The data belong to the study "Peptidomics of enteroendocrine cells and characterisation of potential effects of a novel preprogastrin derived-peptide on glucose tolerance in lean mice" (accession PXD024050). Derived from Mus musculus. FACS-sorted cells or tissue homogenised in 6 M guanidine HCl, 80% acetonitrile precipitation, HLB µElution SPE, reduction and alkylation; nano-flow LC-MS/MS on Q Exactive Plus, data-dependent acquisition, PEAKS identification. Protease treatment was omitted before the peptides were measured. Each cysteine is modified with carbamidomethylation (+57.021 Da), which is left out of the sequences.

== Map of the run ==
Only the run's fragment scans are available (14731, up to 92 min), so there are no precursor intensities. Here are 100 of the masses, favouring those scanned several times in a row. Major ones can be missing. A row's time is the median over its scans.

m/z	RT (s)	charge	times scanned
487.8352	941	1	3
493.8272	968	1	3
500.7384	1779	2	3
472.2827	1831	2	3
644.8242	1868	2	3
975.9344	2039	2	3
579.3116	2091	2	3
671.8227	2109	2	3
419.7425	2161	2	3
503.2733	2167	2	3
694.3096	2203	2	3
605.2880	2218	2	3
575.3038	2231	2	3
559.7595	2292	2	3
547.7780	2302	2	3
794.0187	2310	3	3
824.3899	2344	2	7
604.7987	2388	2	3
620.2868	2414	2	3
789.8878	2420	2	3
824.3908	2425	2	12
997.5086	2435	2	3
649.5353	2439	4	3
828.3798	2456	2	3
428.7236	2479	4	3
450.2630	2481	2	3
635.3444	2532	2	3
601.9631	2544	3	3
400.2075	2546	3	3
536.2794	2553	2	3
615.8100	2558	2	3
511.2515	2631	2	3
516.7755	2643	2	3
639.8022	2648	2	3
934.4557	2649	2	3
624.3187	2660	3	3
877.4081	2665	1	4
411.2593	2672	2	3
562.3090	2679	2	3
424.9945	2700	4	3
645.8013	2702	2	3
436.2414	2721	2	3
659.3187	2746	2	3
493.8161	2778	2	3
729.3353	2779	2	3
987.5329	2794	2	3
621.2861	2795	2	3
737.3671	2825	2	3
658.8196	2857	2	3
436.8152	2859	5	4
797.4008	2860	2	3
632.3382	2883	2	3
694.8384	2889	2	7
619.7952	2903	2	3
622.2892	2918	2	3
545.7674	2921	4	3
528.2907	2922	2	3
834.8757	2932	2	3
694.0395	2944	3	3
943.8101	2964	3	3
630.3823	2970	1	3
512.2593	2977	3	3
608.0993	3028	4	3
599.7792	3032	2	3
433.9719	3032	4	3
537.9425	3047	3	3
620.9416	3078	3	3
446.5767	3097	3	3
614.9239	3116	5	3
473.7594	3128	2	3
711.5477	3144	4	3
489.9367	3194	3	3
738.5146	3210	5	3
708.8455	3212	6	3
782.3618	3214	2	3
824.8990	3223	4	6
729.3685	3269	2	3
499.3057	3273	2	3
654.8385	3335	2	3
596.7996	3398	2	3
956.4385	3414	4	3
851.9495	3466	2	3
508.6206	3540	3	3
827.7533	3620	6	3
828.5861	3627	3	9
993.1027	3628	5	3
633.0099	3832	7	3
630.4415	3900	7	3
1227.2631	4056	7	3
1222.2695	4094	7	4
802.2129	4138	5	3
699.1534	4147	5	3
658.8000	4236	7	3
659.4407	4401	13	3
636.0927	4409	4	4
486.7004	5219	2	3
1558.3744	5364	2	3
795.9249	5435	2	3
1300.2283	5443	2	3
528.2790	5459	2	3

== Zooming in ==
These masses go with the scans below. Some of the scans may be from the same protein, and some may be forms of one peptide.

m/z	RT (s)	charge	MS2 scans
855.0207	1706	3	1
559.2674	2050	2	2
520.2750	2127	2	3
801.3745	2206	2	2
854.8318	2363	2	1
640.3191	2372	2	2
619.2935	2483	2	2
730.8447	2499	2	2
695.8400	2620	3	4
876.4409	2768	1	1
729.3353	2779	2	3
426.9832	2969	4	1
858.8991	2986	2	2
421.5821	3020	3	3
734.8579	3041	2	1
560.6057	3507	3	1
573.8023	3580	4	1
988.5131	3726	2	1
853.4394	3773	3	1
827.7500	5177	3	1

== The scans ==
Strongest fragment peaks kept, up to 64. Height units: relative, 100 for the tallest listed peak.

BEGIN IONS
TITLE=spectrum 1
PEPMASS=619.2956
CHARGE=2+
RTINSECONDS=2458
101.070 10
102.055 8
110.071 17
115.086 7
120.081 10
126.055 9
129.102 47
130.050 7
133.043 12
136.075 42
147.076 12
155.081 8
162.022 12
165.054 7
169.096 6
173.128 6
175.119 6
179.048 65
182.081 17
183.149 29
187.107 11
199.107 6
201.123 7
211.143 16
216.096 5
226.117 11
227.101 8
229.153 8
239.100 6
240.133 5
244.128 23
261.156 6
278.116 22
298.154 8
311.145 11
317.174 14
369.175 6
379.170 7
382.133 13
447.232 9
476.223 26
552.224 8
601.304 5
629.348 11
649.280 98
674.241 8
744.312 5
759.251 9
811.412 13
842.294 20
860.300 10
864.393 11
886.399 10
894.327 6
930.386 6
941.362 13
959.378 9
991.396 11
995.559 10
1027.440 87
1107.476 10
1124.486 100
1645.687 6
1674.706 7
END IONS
Annotation: imm. E = 102.06, imm. H = 110.07, imm. Y = 136.08, y1 = 182.08, a2 = 183.15, int(PE-CO) = 199.11, b2 = 211.14, int(PE) = 227.10, y2 = 239.10, int(PSGH) = 379.17, int(PPSGH) = 476.22, y5 = 552.22, y6 = 649.28, y9 = 930.39, y10 = 1027.44, y11 = 1124.49
Rank 1: IPPSGHPPESGY
Est. probability: 0.99
Source protein: Lipoma-preferred partner homolog (Lpp, Q8BFW7)

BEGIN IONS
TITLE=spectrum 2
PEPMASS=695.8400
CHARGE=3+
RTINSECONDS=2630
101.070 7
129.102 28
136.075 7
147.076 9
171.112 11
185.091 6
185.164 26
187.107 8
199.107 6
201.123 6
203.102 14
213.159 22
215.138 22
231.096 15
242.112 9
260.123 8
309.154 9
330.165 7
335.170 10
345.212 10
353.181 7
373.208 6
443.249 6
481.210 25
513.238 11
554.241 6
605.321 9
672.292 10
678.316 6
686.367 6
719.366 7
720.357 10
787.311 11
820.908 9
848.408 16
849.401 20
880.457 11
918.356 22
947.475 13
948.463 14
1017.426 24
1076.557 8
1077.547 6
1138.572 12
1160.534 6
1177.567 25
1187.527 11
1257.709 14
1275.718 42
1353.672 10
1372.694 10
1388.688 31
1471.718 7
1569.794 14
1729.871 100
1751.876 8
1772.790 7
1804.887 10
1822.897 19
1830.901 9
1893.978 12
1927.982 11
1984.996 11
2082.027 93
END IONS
Annotation: nothing assigned
Rank 1: none found
Part of the spectrum fits: PGPTPSGTNVGSSGRSPSKAVAA [z=3] - b4 = 353.18, b19 = 1751.88, b20 = 1822.90, y21 = 1927.98, y22 = 1985.00

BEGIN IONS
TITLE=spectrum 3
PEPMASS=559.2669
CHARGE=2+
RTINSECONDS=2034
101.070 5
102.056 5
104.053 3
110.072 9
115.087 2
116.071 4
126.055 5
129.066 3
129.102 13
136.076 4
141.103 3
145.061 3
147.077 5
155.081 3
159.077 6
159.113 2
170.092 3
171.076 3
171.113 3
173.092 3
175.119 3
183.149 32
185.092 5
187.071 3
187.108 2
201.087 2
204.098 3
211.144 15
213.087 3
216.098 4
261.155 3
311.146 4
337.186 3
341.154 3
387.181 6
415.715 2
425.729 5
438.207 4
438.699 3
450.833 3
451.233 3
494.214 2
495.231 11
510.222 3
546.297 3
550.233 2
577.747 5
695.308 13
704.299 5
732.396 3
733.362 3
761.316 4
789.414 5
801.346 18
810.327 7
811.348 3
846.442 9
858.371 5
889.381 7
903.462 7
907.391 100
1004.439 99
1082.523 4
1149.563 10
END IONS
Annotation: imm. Q = 101.07, imm. E = 102.06, imm. H = 110.07, y1-H2O = 129.07, y1 = 147.08, int(GP) = 155.08, int(AE-CO) = 173.09, a2 = 183.15, int(PD-CO) = 185.09, y2-NH3 = 187.07, int(AE) = 201.09, y2 = 204.10, b2 = 211.14, int(PD) = 213.09, y3 = 341.15, y4 = 438.21, y10-NH3++ = 494.21, y5 = 495.23, int(PPDAE) = 510.22, y7 = 695.31, y8 = 810.33, y9-H2O = 889.38, y9 = 907.39, y10 = 1004.44
Rank 1: LPPDAEGPHGQ
Est. probability: 0.99
Source protein: Carbonyl reductase [NADPH] 1 (Cbr1, P48758)

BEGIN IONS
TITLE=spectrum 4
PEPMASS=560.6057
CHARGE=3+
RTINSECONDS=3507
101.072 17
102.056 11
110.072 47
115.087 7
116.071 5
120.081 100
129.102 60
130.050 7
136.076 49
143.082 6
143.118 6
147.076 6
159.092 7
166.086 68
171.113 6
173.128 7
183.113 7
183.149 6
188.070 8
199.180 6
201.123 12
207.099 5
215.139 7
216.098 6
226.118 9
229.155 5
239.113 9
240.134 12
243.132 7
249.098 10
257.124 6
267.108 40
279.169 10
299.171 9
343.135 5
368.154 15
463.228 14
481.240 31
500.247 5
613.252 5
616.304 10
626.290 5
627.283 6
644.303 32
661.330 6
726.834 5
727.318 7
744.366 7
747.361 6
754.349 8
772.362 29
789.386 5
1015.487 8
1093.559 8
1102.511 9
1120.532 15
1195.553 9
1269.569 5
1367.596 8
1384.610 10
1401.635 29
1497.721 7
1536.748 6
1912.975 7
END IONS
Annotation: imm. Q = 101.07, imm. E = 102.06, imm. H = 110.07, imm. F = 120.08, imm. Y = 136.08, y1 = 166.09, int(TL) = 215.14, int(SQ) = 216.10, a2 = 239.11, b2-H2O = 249.10, b2 = 267.11, y2 = 279.17, b3 = 368.15, b4-H2O = 463.23, b4 = 481.24, a5 = 616.30, b5-H2O = 626.29, b5 = 644.30, a6 = 744.37, b6-H2O = 754.35, b6 = 772.36, b8 = 1015.49, b9 = 1102.51, b12-NH3 = 1384.61, b12 = 1401.64
Rank 1: HETLYQKDSQGNLF
Est. probability: 0.99
Source protein: Fructose-bisphosphate aldolase B (Aldob, Q91Y97)

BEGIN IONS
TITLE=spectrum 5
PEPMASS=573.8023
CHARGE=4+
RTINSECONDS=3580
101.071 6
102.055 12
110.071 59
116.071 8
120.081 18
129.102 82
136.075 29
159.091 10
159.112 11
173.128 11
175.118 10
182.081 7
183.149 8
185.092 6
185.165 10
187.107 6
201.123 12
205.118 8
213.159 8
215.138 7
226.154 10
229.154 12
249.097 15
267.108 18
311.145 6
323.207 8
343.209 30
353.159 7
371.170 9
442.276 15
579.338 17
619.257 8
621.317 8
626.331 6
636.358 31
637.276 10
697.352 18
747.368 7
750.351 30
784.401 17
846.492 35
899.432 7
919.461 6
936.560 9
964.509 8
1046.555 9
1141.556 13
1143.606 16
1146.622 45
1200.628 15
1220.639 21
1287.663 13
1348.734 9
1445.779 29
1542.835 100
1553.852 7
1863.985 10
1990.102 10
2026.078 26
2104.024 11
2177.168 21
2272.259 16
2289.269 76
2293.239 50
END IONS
Annotation: a1 = 102.06, imm. H = 110.07, imm. W = 159.09, y1 = 175.12, int(PS) = 185.09, int(PK) = 226.15, b2-H2O = 249.10, b2 = 267.11, int(PPK) = 323.21, y3 = 343.21, int(PSW-H2O) = 353.16, int(PSW) = 371.17, y4 = 442.28, y5 = 579.34, b5-H2O = 619.26, y6 = 636.36, b5 = 637.28, b6 = 750.35, y8 = 846.49, y12 = 1220.64, y13 = 1348.73, y14 = 1445.78, y15 = 1542.84, y19 = 2026.08
Rank 1: [Acetyl]-SHPSWLPPKSTGEPLGHVPAR
Est. probability: 0.99
Source protein: Lipoma-preferred partner homolog (Lpp, Q8BFW7)
Likely also present: QQM[Oxidation]WISKQEYDESGPSIVHRKCF [z=5] - y5 = 747.37, y8 = 1046.56, y9 = 1143.61, y10 = 1200.63, y11 = 1287.66

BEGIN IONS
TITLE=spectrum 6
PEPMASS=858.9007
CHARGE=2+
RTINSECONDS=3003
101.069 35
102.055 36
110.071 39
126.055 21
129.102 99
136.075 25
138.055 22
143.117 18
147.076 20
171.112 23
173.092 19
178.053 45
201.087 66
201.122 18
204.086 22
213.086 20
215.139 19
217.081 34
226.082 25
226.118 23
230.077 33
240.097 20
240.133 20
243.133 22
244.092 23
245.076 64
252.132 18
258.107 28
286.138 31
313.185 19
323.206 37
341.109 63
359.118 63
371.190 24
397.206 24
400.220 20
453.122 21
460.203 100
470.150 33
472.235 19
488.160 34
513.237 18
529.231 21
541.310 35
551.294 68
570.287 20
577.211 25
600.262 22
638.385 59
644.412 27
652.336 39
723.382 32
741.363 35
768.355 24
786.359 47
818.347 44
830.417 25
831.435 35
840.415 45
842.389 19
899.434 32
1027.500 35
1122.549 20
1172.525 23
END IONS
Annotation: imm. Q = 101.07, imm. E = 102.06, y2-H2O = 201.09, b3 = 313.19, b5 = 570.29, y5 = 577.21, b7-H2O = 768.36, b7 = 786.36, y8 = 818.35, b8 = 899.43, b10 = 1027.50
Rank 1: LAQQESEIAGIENDEA
Est. probability: 0.90
Source protein: Clathrin light chain A (Clta, O08585)

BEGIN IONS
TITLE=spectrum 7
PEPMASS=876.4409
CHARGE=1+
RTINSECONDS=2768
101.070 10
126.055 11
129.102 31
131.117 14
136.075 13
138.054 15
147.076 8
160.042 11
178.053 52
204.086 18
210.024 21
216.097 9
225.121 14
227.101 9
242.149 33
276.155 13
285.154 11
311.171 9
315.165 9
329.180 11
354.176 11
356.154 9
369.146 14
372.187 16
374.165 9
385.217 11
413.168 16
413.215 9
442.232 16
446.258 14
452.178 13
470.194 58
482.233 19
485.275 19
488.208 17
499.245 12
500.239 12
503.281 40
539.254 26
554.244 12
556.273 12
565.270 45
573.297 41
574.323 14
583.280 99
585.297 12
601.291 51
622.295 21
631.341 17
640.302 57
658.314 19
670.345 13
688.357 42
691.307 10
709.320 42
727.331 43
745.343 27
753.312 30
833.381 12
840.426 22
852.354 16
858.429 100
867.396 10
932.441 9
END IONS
Annotation: y3 = 276.16, int(GGLG) = 285.15, int(GLGS) = 315.17, b5-H2O = 356.15, b5 = 374.17, y5 = 446.26, b7-H2O = 470.19, y6-H2O = 485.28, b7 = 488.21, y6 = 503.28, a8 = 573.30, y7 = 574.32, b8-H2O = 583.28, b8 = 601.29, y8 = 631.34, b9-H2O = 640.30, b9 = 658.31, y9-H2O = 670.35, y9 = 688.36, b10-H2O = 727.33, b10 = 745.34, p-H2O = 858.43
Rank 1: TSGGAGGLGSL
Est. probability: 0.99
Source protein: Desmin (Des, P31001)

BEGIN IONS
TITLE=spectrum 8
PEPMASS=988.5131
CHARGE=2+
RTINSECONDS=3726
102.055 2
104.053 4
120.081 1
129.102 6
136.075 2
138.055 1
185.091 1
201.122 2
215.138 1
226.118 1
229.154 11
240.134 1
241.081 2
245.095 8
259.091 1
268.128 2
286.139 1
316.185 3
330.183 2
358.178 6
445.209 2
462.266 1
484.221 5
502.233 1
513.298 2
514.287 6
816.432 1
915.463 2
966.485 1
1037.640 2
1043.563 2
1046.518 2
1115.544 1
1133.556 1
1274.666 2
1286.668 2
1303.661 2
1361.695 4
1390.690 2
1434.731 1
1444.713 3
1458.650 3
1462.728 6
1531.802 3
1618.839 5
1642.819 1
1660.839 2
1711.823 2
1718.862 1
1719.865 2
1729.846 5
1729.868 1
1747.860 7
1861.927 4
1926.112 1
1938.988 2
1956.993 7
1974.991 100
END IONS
Annotation: imm. M = 104.05, y2 = 229.15, b2 = 245.10, int(SPT-H2O) = 268.13, int(SPT) = 286.14, y3 = 316.19, a3 = 330.18, b3 = 358.18, b4 = 445.21, b5-H2O = 484.22, b5 = 502.23, y5 = 514.29, b9 = 915.46, b10 = 1043.56, y13 = 1274.67, y14 = 1361.70, a15 = 1434.73, b15-H2O = 1444.71, b15 = 1462.73, y16 = 1531.80, y17 = 1618.84, b17-H2O = 1642.82, b17 = 1660.84, a18 = 1719.87, b18-H2O = 1729.85, b18 = 1747.86
Rank 1: [Acetyl]-AMISGLSGRKSSTGSPTSPI
Est. probability: 0.99
Source protein: Myosin light chain kinase, smooth muscle (Mylk, Q6PDN3)

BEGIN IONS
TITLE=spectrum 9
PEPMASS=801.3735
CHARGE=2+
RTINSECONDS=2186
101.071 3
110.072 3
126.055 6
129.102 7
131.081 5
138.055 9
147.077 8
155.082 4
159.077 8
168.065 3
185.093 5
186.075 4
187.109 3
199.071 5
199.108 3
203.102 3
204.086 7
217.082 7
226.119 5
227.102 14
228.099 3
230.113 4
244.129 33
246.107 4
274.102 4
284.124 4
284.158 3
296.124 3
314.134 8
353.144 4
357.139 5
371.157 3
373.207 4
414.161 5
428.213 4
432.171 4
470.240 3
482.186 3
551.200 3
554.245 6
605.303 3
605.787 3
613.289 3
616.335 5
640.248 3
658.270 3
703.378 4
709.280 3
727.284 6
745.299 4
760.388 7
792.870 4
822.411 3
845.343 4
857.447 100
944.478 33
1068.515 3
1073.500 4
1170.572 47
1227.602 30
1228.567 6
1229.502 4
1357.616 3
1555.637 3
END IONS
Annotation: a2 = 131.08, int(GP) = 155.08, b2 = 159.08, int(SP) = 185.09, int(SV) = 187.11, int(SE-H2O) = 199.07, int(PE-CO) = 199.11, int(SE) = 217.08, int(PE) = 227.10, b3-H2O = 228.10, b3 = 246.11, int(SEG) = 274.10, int(EGP) = 284.12, int(PSV) = 284.16, int(PES-H2O) = 296.12, int(PES) = 314.13, b4-H2O = 357.14, int(SEGP) = 371.16, y4 = 373.21, b5-H2O = 414.16, b5 = 432.17, y13-H2O++ = 605.30, y13-NH3++ = 605.79, y6 = 616.34, b7-H2O = 640.25, b7 = 658.27, y7 = 703.38, b8-H2O = 727.28, b8 = 745.30, y8 = 760.39, p-NH3++ = 792.87, y9 = 857.45, y10 = 944.48, y12 = 1170.57, y13 = 1227.60
Rank 1: SASEGPESPGSSRPSVA
Est. probability: 0.99
Source protein: PDZ and LIM domain protein 5 (Pdlim5, Q8CI51)

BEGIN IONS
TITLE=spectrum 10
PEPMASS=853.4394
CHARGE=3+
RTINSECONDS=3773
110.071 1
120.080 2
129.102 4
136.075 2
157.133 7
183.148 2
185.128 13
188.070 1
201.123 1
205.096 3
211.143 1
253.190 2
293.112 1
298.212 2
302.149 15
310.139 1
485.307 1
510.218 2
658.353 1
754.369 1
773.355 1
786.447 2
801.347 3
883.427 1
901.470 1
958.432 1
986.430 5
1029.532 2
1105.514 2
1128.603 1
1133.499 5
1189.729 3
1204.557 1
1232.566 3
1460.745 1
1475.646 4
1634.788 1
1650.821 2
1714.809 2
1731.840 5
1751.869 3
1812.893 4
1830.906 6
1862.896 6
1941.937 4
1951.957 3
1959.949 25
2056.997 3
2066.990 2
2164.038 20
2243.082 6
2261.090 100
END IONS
Annotation: imm. H = 110.07, imm. F = 120.08, a2 = 157.13, int(LP-CO) = 183.15, b2 = 185.13, y1 = 205.10, int(LP) = 211.14, b3 = 298.21, y2 = 302.15, int(PPD) = 310.14, int(KKVE) = 485.31, int(PPDAE) = 510.22, y5 = 658.35, y20+++ = 754.37, y6 = 786.45, y7 = 901.47, y8 = 1029.53, y9 = 1128.60, y12 = 1460.75, y15 = 1751.87, y16-H2O = 1862.90, y17 = 1951.96, y18 = 2066.99, y19 = 2164.04, y20-H2O = 2243.08, y20 = 2261.09
Rank 1: ALLPPDAEGPHGQFVQDKKVEPW
Est. probability: 0.99
Source protein: Carbonyl reductase [NADPH] 1 (Cbr1, P48758)

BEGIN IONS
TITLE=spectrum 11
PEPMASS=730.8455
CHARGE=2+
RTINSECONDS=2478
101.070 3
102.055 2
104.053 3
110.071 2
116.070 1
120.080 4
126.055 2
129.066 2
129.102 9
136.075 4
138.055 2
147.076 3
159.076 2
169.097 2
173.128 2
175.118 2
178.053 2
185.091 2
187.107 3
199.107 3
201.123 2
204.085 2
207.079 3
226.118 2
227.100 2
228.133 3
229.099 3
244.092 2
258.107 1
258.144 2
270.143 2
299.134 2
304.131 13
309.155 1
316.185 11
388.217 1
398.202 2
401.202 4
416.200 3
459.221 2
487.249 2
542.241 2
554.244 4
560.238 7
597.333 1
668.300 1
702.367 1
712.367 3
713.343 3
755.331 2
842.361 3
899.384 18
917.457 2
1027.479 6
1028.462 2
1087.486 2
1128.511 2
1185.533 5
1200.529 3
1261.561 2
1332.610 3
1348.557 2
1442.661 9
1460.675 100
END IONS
Annotation: a2 = 101.07, imm. M = 104.05, imm. F = 120.08, b2 = 129.07, y1 = 175.12, y6 = 668.30, y7 = 755.33, y8 = 842.36, y9 = 899.38, y10 = 1027.48, y13 = 1332.61, p = 1460.68
Rank 1: AGFGTKGSSSSMTSR
Est. probability: 0.99
Source protein: Desmin (Des, P31001)

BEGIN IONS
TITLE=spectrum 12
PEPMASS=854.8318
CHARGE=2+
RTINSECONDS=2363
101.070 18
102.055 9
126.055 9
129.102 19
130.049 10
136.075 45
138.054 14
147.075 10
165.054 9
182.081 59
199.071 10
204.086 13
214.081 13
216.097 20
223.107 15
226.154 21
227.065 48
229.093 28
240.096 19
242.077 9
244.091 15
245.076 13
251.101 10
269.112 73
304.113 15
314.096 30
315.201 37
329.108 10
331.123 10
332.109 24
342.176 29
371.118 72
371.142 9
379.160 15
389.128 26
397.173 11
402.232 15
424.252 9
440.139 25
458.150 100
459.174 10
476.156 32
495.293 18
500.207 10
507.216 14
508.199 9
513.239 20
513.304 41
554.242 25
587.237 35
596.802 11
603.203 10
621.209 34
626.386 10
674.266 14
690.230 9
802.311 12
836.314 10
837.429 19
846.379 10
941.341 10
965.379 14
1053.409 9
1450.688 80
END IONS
Annotation: imm. Q = 101.07, a1 = 102.06, b1 = 130.05, imm. Y = 136.08, y1 = 182.08, int(SQ) = 216.10, b2-H2O = 227.07, int(GGE) = 244.09, b2 = 245.08, y2-H2O = 251.10, y2 = 269.11, a3 = 304.11, b3-H2O = 314.10, int(SGGE) = 331.12, b3 = 332.11, b4-H2O = 371.12, y3-H2O = 379.16, b4 = 389.13, y3 = 397.17, b5-H2O = 458.15, b5 = 476.16, y4-H2O = 507.22, y4-NH3 = 508.20, b6-H2O = 621.21, b9 = 941.34, y10-NH3 = 1053.41
Rank 1: [Acetyl]-SDSGSYSQSGGEQQSY
Est. probability: 0.99
Source protein: TAF15 RNA polymerase II, TATA box binding protein (TBP)-associated factor (Taf15, Q8BQ46)

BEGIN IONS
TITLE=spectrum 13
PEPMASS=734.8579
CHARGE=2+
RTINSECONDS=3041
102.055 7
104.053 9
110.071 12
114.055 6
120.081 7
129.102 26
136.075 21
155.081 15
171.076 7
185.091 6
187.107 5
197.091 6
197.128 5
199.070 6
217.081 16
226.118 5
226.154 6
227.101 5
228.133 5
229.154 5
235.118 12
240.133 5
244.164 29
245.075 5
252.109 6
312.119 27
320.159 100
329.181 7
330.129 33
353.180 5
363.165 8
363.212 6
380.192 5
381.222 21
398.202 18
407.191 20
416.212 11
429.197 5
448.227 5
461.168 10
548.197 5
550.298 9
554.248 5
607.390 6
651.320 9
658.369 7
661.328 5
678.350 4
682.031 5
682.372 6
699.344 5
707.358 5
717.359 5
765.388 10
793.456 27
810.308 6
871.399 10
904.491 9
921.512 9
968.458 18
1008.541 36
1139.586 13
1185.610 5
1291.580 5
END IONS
Annotation: imm. E = 102.06, imm. M = 104.05, imm. H = 110.07, b1 = 114.06, y1-H2O = 129.10, a2 = 187.11, b2-H2O = 197.09, y2-H2O = 226.15, y2 = 244.16, b3-H2O = 312.12, b3 = 330.13, y3-H2O = 363.21, y3 = 381.22, b4 = 461.17, b5 = 548.20, y5 = 607.39, y7 = 793.46, y8-NH3 = 904.49, y8 = 921.51, y9 = 1008.54, y10 = 1139.59
Rank 1: [Acetyl]-ATDMSQGELIHPK
Est. probability: 0.99
Source protein: Heterochromatin protein 1-binding protein 3 (Hp1bp3, Q3TEA8)

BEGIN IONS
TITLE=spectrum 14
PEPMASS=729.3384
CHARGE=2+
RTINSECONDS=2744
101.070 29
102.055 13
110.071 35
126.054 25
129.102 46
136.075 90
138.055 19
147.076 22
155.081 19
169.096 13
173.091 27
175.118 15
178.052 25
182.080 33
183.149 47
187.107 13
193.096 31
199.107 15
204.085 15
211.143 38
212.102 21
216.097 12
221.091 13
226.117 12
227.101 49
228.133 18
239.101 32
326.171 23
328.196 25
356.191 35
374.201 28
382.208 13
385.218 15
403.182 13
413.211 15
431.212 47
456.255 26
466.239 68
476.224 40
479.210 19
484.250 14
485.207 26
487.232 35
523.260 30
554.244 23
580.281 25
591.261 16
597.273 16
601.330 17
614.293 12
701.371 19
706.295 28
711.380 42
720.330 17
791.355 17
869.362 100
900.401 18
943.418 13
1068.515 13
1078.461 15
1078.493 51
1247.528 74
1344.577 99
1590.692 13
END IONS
Compared with scan 1, this peptide measures about 220.09 Da heavier. The peaks in common include that scan's b2, y1 and y2. Shifted by that mass: scan 1's y6 to 869.36 (y8 here), y10 to 1247.53 (y12 here), y11 to 1344.58 (y13 here).
Annotation: imm. E = 102.06, imm. H = 110.07, imm. Y = 136.08, y1 = 182.08, a2 = 183.15, b2 = 211.14, y2-H2O = 221.09, y2 = 239.10, int(PPSGH) = 476.22, p-H2O++ = 720.33, y8 = 869.36, y12 = 1247.53, y13 = 1344.58
Rank 1: IPPSGHPPESGYGY
Est. probability: 0.90
Source protein: Lipoma-preferred partner homolog (Lpp, Q8BFW7)

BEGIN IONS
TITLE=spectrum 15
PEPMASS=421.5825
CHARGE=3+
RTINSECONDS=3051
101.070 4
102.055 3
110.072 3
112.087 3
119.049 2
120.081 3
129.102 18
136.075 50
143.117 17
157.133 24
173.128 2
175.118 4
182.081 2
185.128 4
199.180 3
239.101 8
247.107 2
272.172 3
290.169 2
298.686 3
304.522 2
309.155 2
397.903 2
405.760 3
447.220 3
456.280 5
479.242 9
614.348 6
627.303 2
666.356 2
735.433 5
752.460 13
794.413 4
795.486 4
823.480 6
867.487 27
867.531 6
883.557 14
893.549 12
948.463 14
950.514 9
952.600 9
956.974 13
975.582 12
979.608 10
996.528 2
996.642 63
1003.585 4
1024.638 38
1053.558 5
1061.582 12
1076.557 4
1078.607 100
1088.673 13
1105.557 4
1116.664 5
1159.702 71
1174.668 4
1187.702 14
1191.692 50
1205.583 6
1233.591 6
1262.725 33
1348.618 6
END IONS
Annotation: imm. Q = 101.07, imm. R-NH3 = 112.09, imm. Y = 136.08, a2 = 157.13, b2 = 185.13, y2 = 239.10, y10+++ = 397.90, b7++ = 405.76, b8++ = 456.28, y6 = 666.36, y7 = 794.41, b8-H2O = 893.55, y8 = 950.51, a9 = 996.64, b9 = 1024.64, y9-NH3 = 1061.58, y9 = 1078.61, a10 = 1159.70, y10-NH3 = 1174.67, b10 = 1187.70, y10 = 1191.69, p = 1262.73
Rank 1: ALKRQGRTLYG
Est. probability: 0.99
Source protein: Histone H4 (H4c1, P62806)
Likely also present: GLQYRGRGSEEDRAPRPR [z=5] - y1 = 175.12, y2 = 272.17, y6 = 752.46, y7 = 867.49, y8 = 996.53, b11 = 1233.59, b12 = 1348.62

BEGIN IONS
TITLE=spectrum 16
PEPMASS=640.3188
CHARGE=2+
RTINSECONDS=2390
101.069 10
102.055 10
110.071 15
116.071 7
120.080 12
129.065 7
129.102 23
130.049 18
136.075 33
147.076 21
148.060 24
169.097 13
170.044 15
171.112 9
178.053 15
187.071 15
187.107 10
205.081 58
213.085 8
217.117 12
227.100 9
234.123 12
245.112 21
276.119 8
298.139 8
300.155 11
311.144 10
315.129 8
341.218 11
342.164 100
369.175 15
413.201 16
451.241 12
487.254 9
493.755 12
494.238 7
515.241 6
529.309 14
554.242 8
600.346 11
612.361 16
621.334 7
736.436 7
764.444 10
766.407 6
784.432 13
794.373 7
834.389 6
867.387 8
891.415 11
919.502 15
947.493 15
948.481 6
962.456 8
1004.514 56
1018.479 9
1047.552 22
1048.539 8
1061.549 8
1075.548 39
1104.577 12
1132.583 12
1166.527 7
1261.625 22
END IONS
Annotation: imm. E = 102.06, y1-H2O = 130.05, imm. Y = 136.08, y1 = 148.06, b2 = 171.11, y2-H2O = 187.07, y2 = 205.08, y3 = 276.12, y4-H2O = 315.13, b10-H2O++ = 493.76, b5 = 529.31, b6 = 600.35, b8-H2O = 766.41, b8 = 784.43, a9 = 919.50, b9 = 947.49, b10 = 1004.51, a11 = 1047.55, b11 = 1075.55, a12 = 1104.58, b12 = 1132.58, y12 = 1166.53
Rank 1: LGTTRAPSYGAGE
Est. probability: 0.99
Source protein: Desmin (Des, P31001)

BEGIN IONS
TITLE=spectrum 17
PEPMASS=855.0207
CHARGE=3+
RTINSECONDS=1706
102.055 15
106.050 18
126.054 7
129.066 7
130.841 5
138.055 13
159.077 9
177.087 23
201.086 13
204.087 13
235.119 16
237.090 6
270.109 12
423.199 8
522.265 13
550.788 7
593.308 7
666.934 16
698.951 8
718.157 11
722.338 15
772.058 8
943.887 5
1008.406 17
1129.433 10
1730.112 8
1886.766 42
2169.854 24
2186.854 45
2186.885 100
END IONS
Annotation: imm. E = 102.06, y1 = 106.05, int(GA) = 129.07, y2-H2O = 159.08, y2 = 177.09, int(AE) = 201.09, int(PH) = 235.12, b4 = 423.20, b5 = 522.27, b6 = 593.31, b7 = 722.34, b17++ = 943.89, b18++ = 1008.41, b17 = 1886.77, b20-NH3 = 2169.85, b20 = 2186.89
Rank 1: STPHVAEPAENEHDEQDENGAEAS
Est. probability: 0.90
Source protein: Moesin (Msn, P26041)

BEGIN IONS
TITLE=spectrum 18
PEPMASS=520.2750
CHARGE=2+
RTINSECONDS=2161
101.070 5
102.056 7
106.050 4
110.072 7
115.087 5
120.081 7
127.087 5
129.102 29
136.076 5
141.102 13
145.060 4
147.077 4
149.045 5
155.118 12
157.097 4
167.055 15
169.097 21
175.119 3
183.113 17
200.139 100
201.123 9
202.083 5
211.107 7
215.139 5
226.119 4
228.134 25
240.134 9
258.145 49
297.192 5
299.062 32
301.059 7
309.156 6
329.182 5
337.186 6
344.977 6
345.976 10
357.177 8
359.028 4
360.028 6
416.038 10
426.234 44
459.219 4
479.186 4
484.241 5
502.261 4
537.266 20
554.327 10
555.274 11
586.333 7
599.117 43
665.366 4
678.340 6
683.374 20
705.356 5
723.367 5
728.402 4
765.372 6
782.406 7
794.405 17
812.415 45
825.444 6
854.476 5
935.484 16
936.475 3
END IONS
Annotation: imm. E = 102.06, int(PA-CO) = 141.10, int(PA) = 169.10, a2 = 200.14, b2-NH3 = 211.11, b2 = 228.13, y3-H2O = 240.13, y3 = 258.15, int(KPA) = 297.19, y4 = 329.18, int(PAPA) = 337.19, b3 = 357.18, y5 = 426.23, int(EEKP) = 484.24, y6 = 554.33, y7-H2O = 665.37, y7 = 683.37, b7-NH3 = 765.37, b7 = 782.41, y8-H2O = 794.41, y8 = 812.42
Rank 1: NLEEKPAPAA
Est. probability: 0.99
Source protein: Apolipoprotein A-II (Apoa2, P09813)

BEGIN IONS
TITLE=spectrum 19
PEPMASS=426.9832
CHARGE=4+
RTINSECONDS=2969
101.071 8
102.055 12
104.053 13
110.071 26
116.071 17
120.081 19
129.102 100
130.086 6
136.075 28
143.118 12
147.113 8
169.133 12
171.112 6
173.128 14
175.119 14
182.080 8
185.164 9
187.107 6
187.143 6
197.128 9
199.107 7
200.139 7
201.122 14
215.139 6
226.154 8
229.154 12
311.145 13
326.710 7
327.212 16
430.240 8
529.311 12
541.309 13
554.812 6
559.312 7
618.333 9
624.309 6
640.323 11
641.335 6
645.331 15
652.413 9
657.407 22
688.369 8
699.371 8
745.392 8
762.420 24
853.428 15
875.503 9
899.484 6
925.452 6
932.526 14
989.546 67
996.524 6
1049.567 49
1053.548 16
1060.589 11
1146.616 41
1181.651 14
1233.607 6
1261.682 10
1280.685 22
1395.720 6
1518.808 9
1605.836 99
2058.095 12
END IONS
Annotation: y1 = 175.12, b2 = 187.11, y12++ = 559.31, b7 = 645.33, y6-NH3 = 688.37, y7-NH3 = 745.39, y7 = 762.42, y8 = 875.50, y9 = 932.53, y10 = 989.55, y11 = 1060.59, y16 = 1518.81, y17 = 1605.84
Rank 1: VSRTSGGAGGLGSLRSSR
Est. probability: 0.99
Source protein: Desmin (Des, P31001)

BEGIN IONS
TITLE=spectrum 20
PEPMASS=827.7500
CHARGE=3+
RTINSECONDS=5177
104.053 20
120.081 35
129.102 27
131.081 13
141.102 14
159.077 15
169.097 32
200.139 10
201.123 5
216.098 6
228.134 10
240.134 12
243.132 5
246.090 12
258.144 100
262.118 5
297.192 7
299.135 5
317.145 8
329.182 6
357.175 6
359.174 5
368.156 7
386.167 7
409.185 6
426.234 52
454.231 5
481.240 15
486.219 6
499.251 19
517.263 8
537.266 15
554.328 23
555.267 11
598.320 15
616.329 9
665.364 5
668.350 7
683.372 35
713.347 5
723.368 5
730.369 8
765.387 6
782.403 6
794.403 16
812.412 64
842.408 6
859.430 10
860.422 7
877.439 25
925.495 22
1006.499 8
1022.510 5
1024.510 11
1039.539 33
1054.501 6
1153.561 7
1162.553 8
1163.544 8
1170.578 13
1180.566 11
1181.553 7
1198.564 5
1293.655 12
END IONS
Compared with scan 18, this peptide measures about 1441.69 Da heavier. The peaks in common include scan 18's y3, y4, y5, y6, y7 and y8.
Annotation: imm. M = 104.05, imm. F = 120.08, a2 = 131.08, int(PA-CO) = 141.10, b2 = 159.08, int(PA) = 169.10, int(NL-CO) = 200.14, int(SL) = 201.12, b3 = 216.10, int(NL) = 228.13, y3-H2O = 240.13, int(LE) = 243.13, int(MN) = 246.09, y3 = 258.14, int(NF) = 262.12, int(KPA) = 297.19, b4-H2O = 299.14, b4 = 317.15, y4 = 329.18, int(NLE) = 357.18, int(LMN) = 359.17, b5-H2O = 386.17, int(NFF) = 409.19, y5 = 426.23, int(NLEE) = 486.22, b6-H2O = 499.25, b6 = 517.26, y6 = 554.33, b7-H2O = 598.32, b7 = 616.33, y7-H2O = 665.36, y7 = 683.37, b8-NH3 = 713.35, b8 = 730.37, y8-H2O = 794.40, y8 = 812.41, b9-H2O = 859.43, b9 = 877.44, y9 = 925.50, b10-H2O = 1006.50, y10-NH3 = 1022.51, b10 = 1024.51, y10 = 1039.54, y11-NH3 = 1153.56, y11 = 1170.58, b12-H2O = 1180.57, b12-NH3 = 1181.55, b12 = 1198.56, b13-H2O = 1293.66
Rank 1: SAGTSLVNFFSSLMNLEEKPAPAA
Est. probability: 0.99
Source protein: Apolipoprotein A-II (Apoa2, P09813)

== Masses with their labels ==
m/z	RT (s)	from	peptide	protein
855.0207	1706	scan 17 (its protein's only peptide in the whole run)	STPHVAEPAENEHDEQDENGAEAS	Msn (rests on one peptide)
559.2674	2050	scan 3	LPPDAEGPHGQ	Cbr1
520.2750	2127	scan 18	NLEEKPAPAA	Apoa2
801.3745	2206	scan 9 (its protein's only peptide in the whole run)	SASEGPESPGSSRPSVA	Pdlim5 (rests on one peptide)
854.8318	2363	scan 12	[Acetyl]-SDSGSYSQSGGEQQSY	Taf15
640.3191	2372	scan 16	LGTTRAPSYGAGE	Des
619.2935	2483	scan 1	IPPSGHPPESGY	Lpp
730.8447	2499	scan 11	AGFGTKGSSSSMTSR	Des
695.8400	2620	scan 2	unknown	-
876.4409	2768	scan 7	TSGGAGGLGSL	Des
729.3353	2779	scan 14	IPPSGHPPESGYGY	Lpp
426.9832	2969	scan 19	VSRTSGGAGGLGSLRSSR	Des
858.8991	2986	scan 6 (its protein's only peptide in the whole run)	LAQQESEIAGIENDEA	Clta (rests on one peptide)
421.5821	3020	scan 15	ALKRQGRTLYG	H4c1
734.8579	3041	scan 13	[Acetyl]-ATDMSQGELIHPK	Hp1bp3
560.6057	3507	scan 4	HETLYQKDSQGNLF	Aldob
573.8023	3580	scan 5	[Acetyl]-SHPSWLPPKSTGEPLGHVPAR	Lpp
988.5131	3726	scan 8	[Acetyl]-AMISGLSGRKSSTGSPTSPI	Mylk
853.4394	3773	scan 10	ALLPPDAEGPHGQFVQDKKVEPW	Cbr1
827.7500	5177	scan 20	SAGTSLVNFFSSLMNLEEKPAPAA	Apoa2

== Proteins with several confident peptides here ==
- Scans 1, 5 and 14: 3 peptides of Lipoma-preferred partner homolog (Lpp, Q8BFW7). These scans cover residues 2-22 and 277-290 of its 613 residues.
- Scans 3 and 10: 2 peptides of Carbonyl reductase [NADPH] 1 (Cbr1, P48758). These scans cover residues 255-277 of its 277 residues.
- Scans 7, 11, 16 and 19: 4 peptides of Desmin (Des, P31001). These scans cover residues 38-52 and 56-86 of its 469 residues.
- Scans 18 and 20: 2 peptides of Apolipoprotein A-II (Apoa2, P09813). These scans cover residues 78-101 of its 102 residues.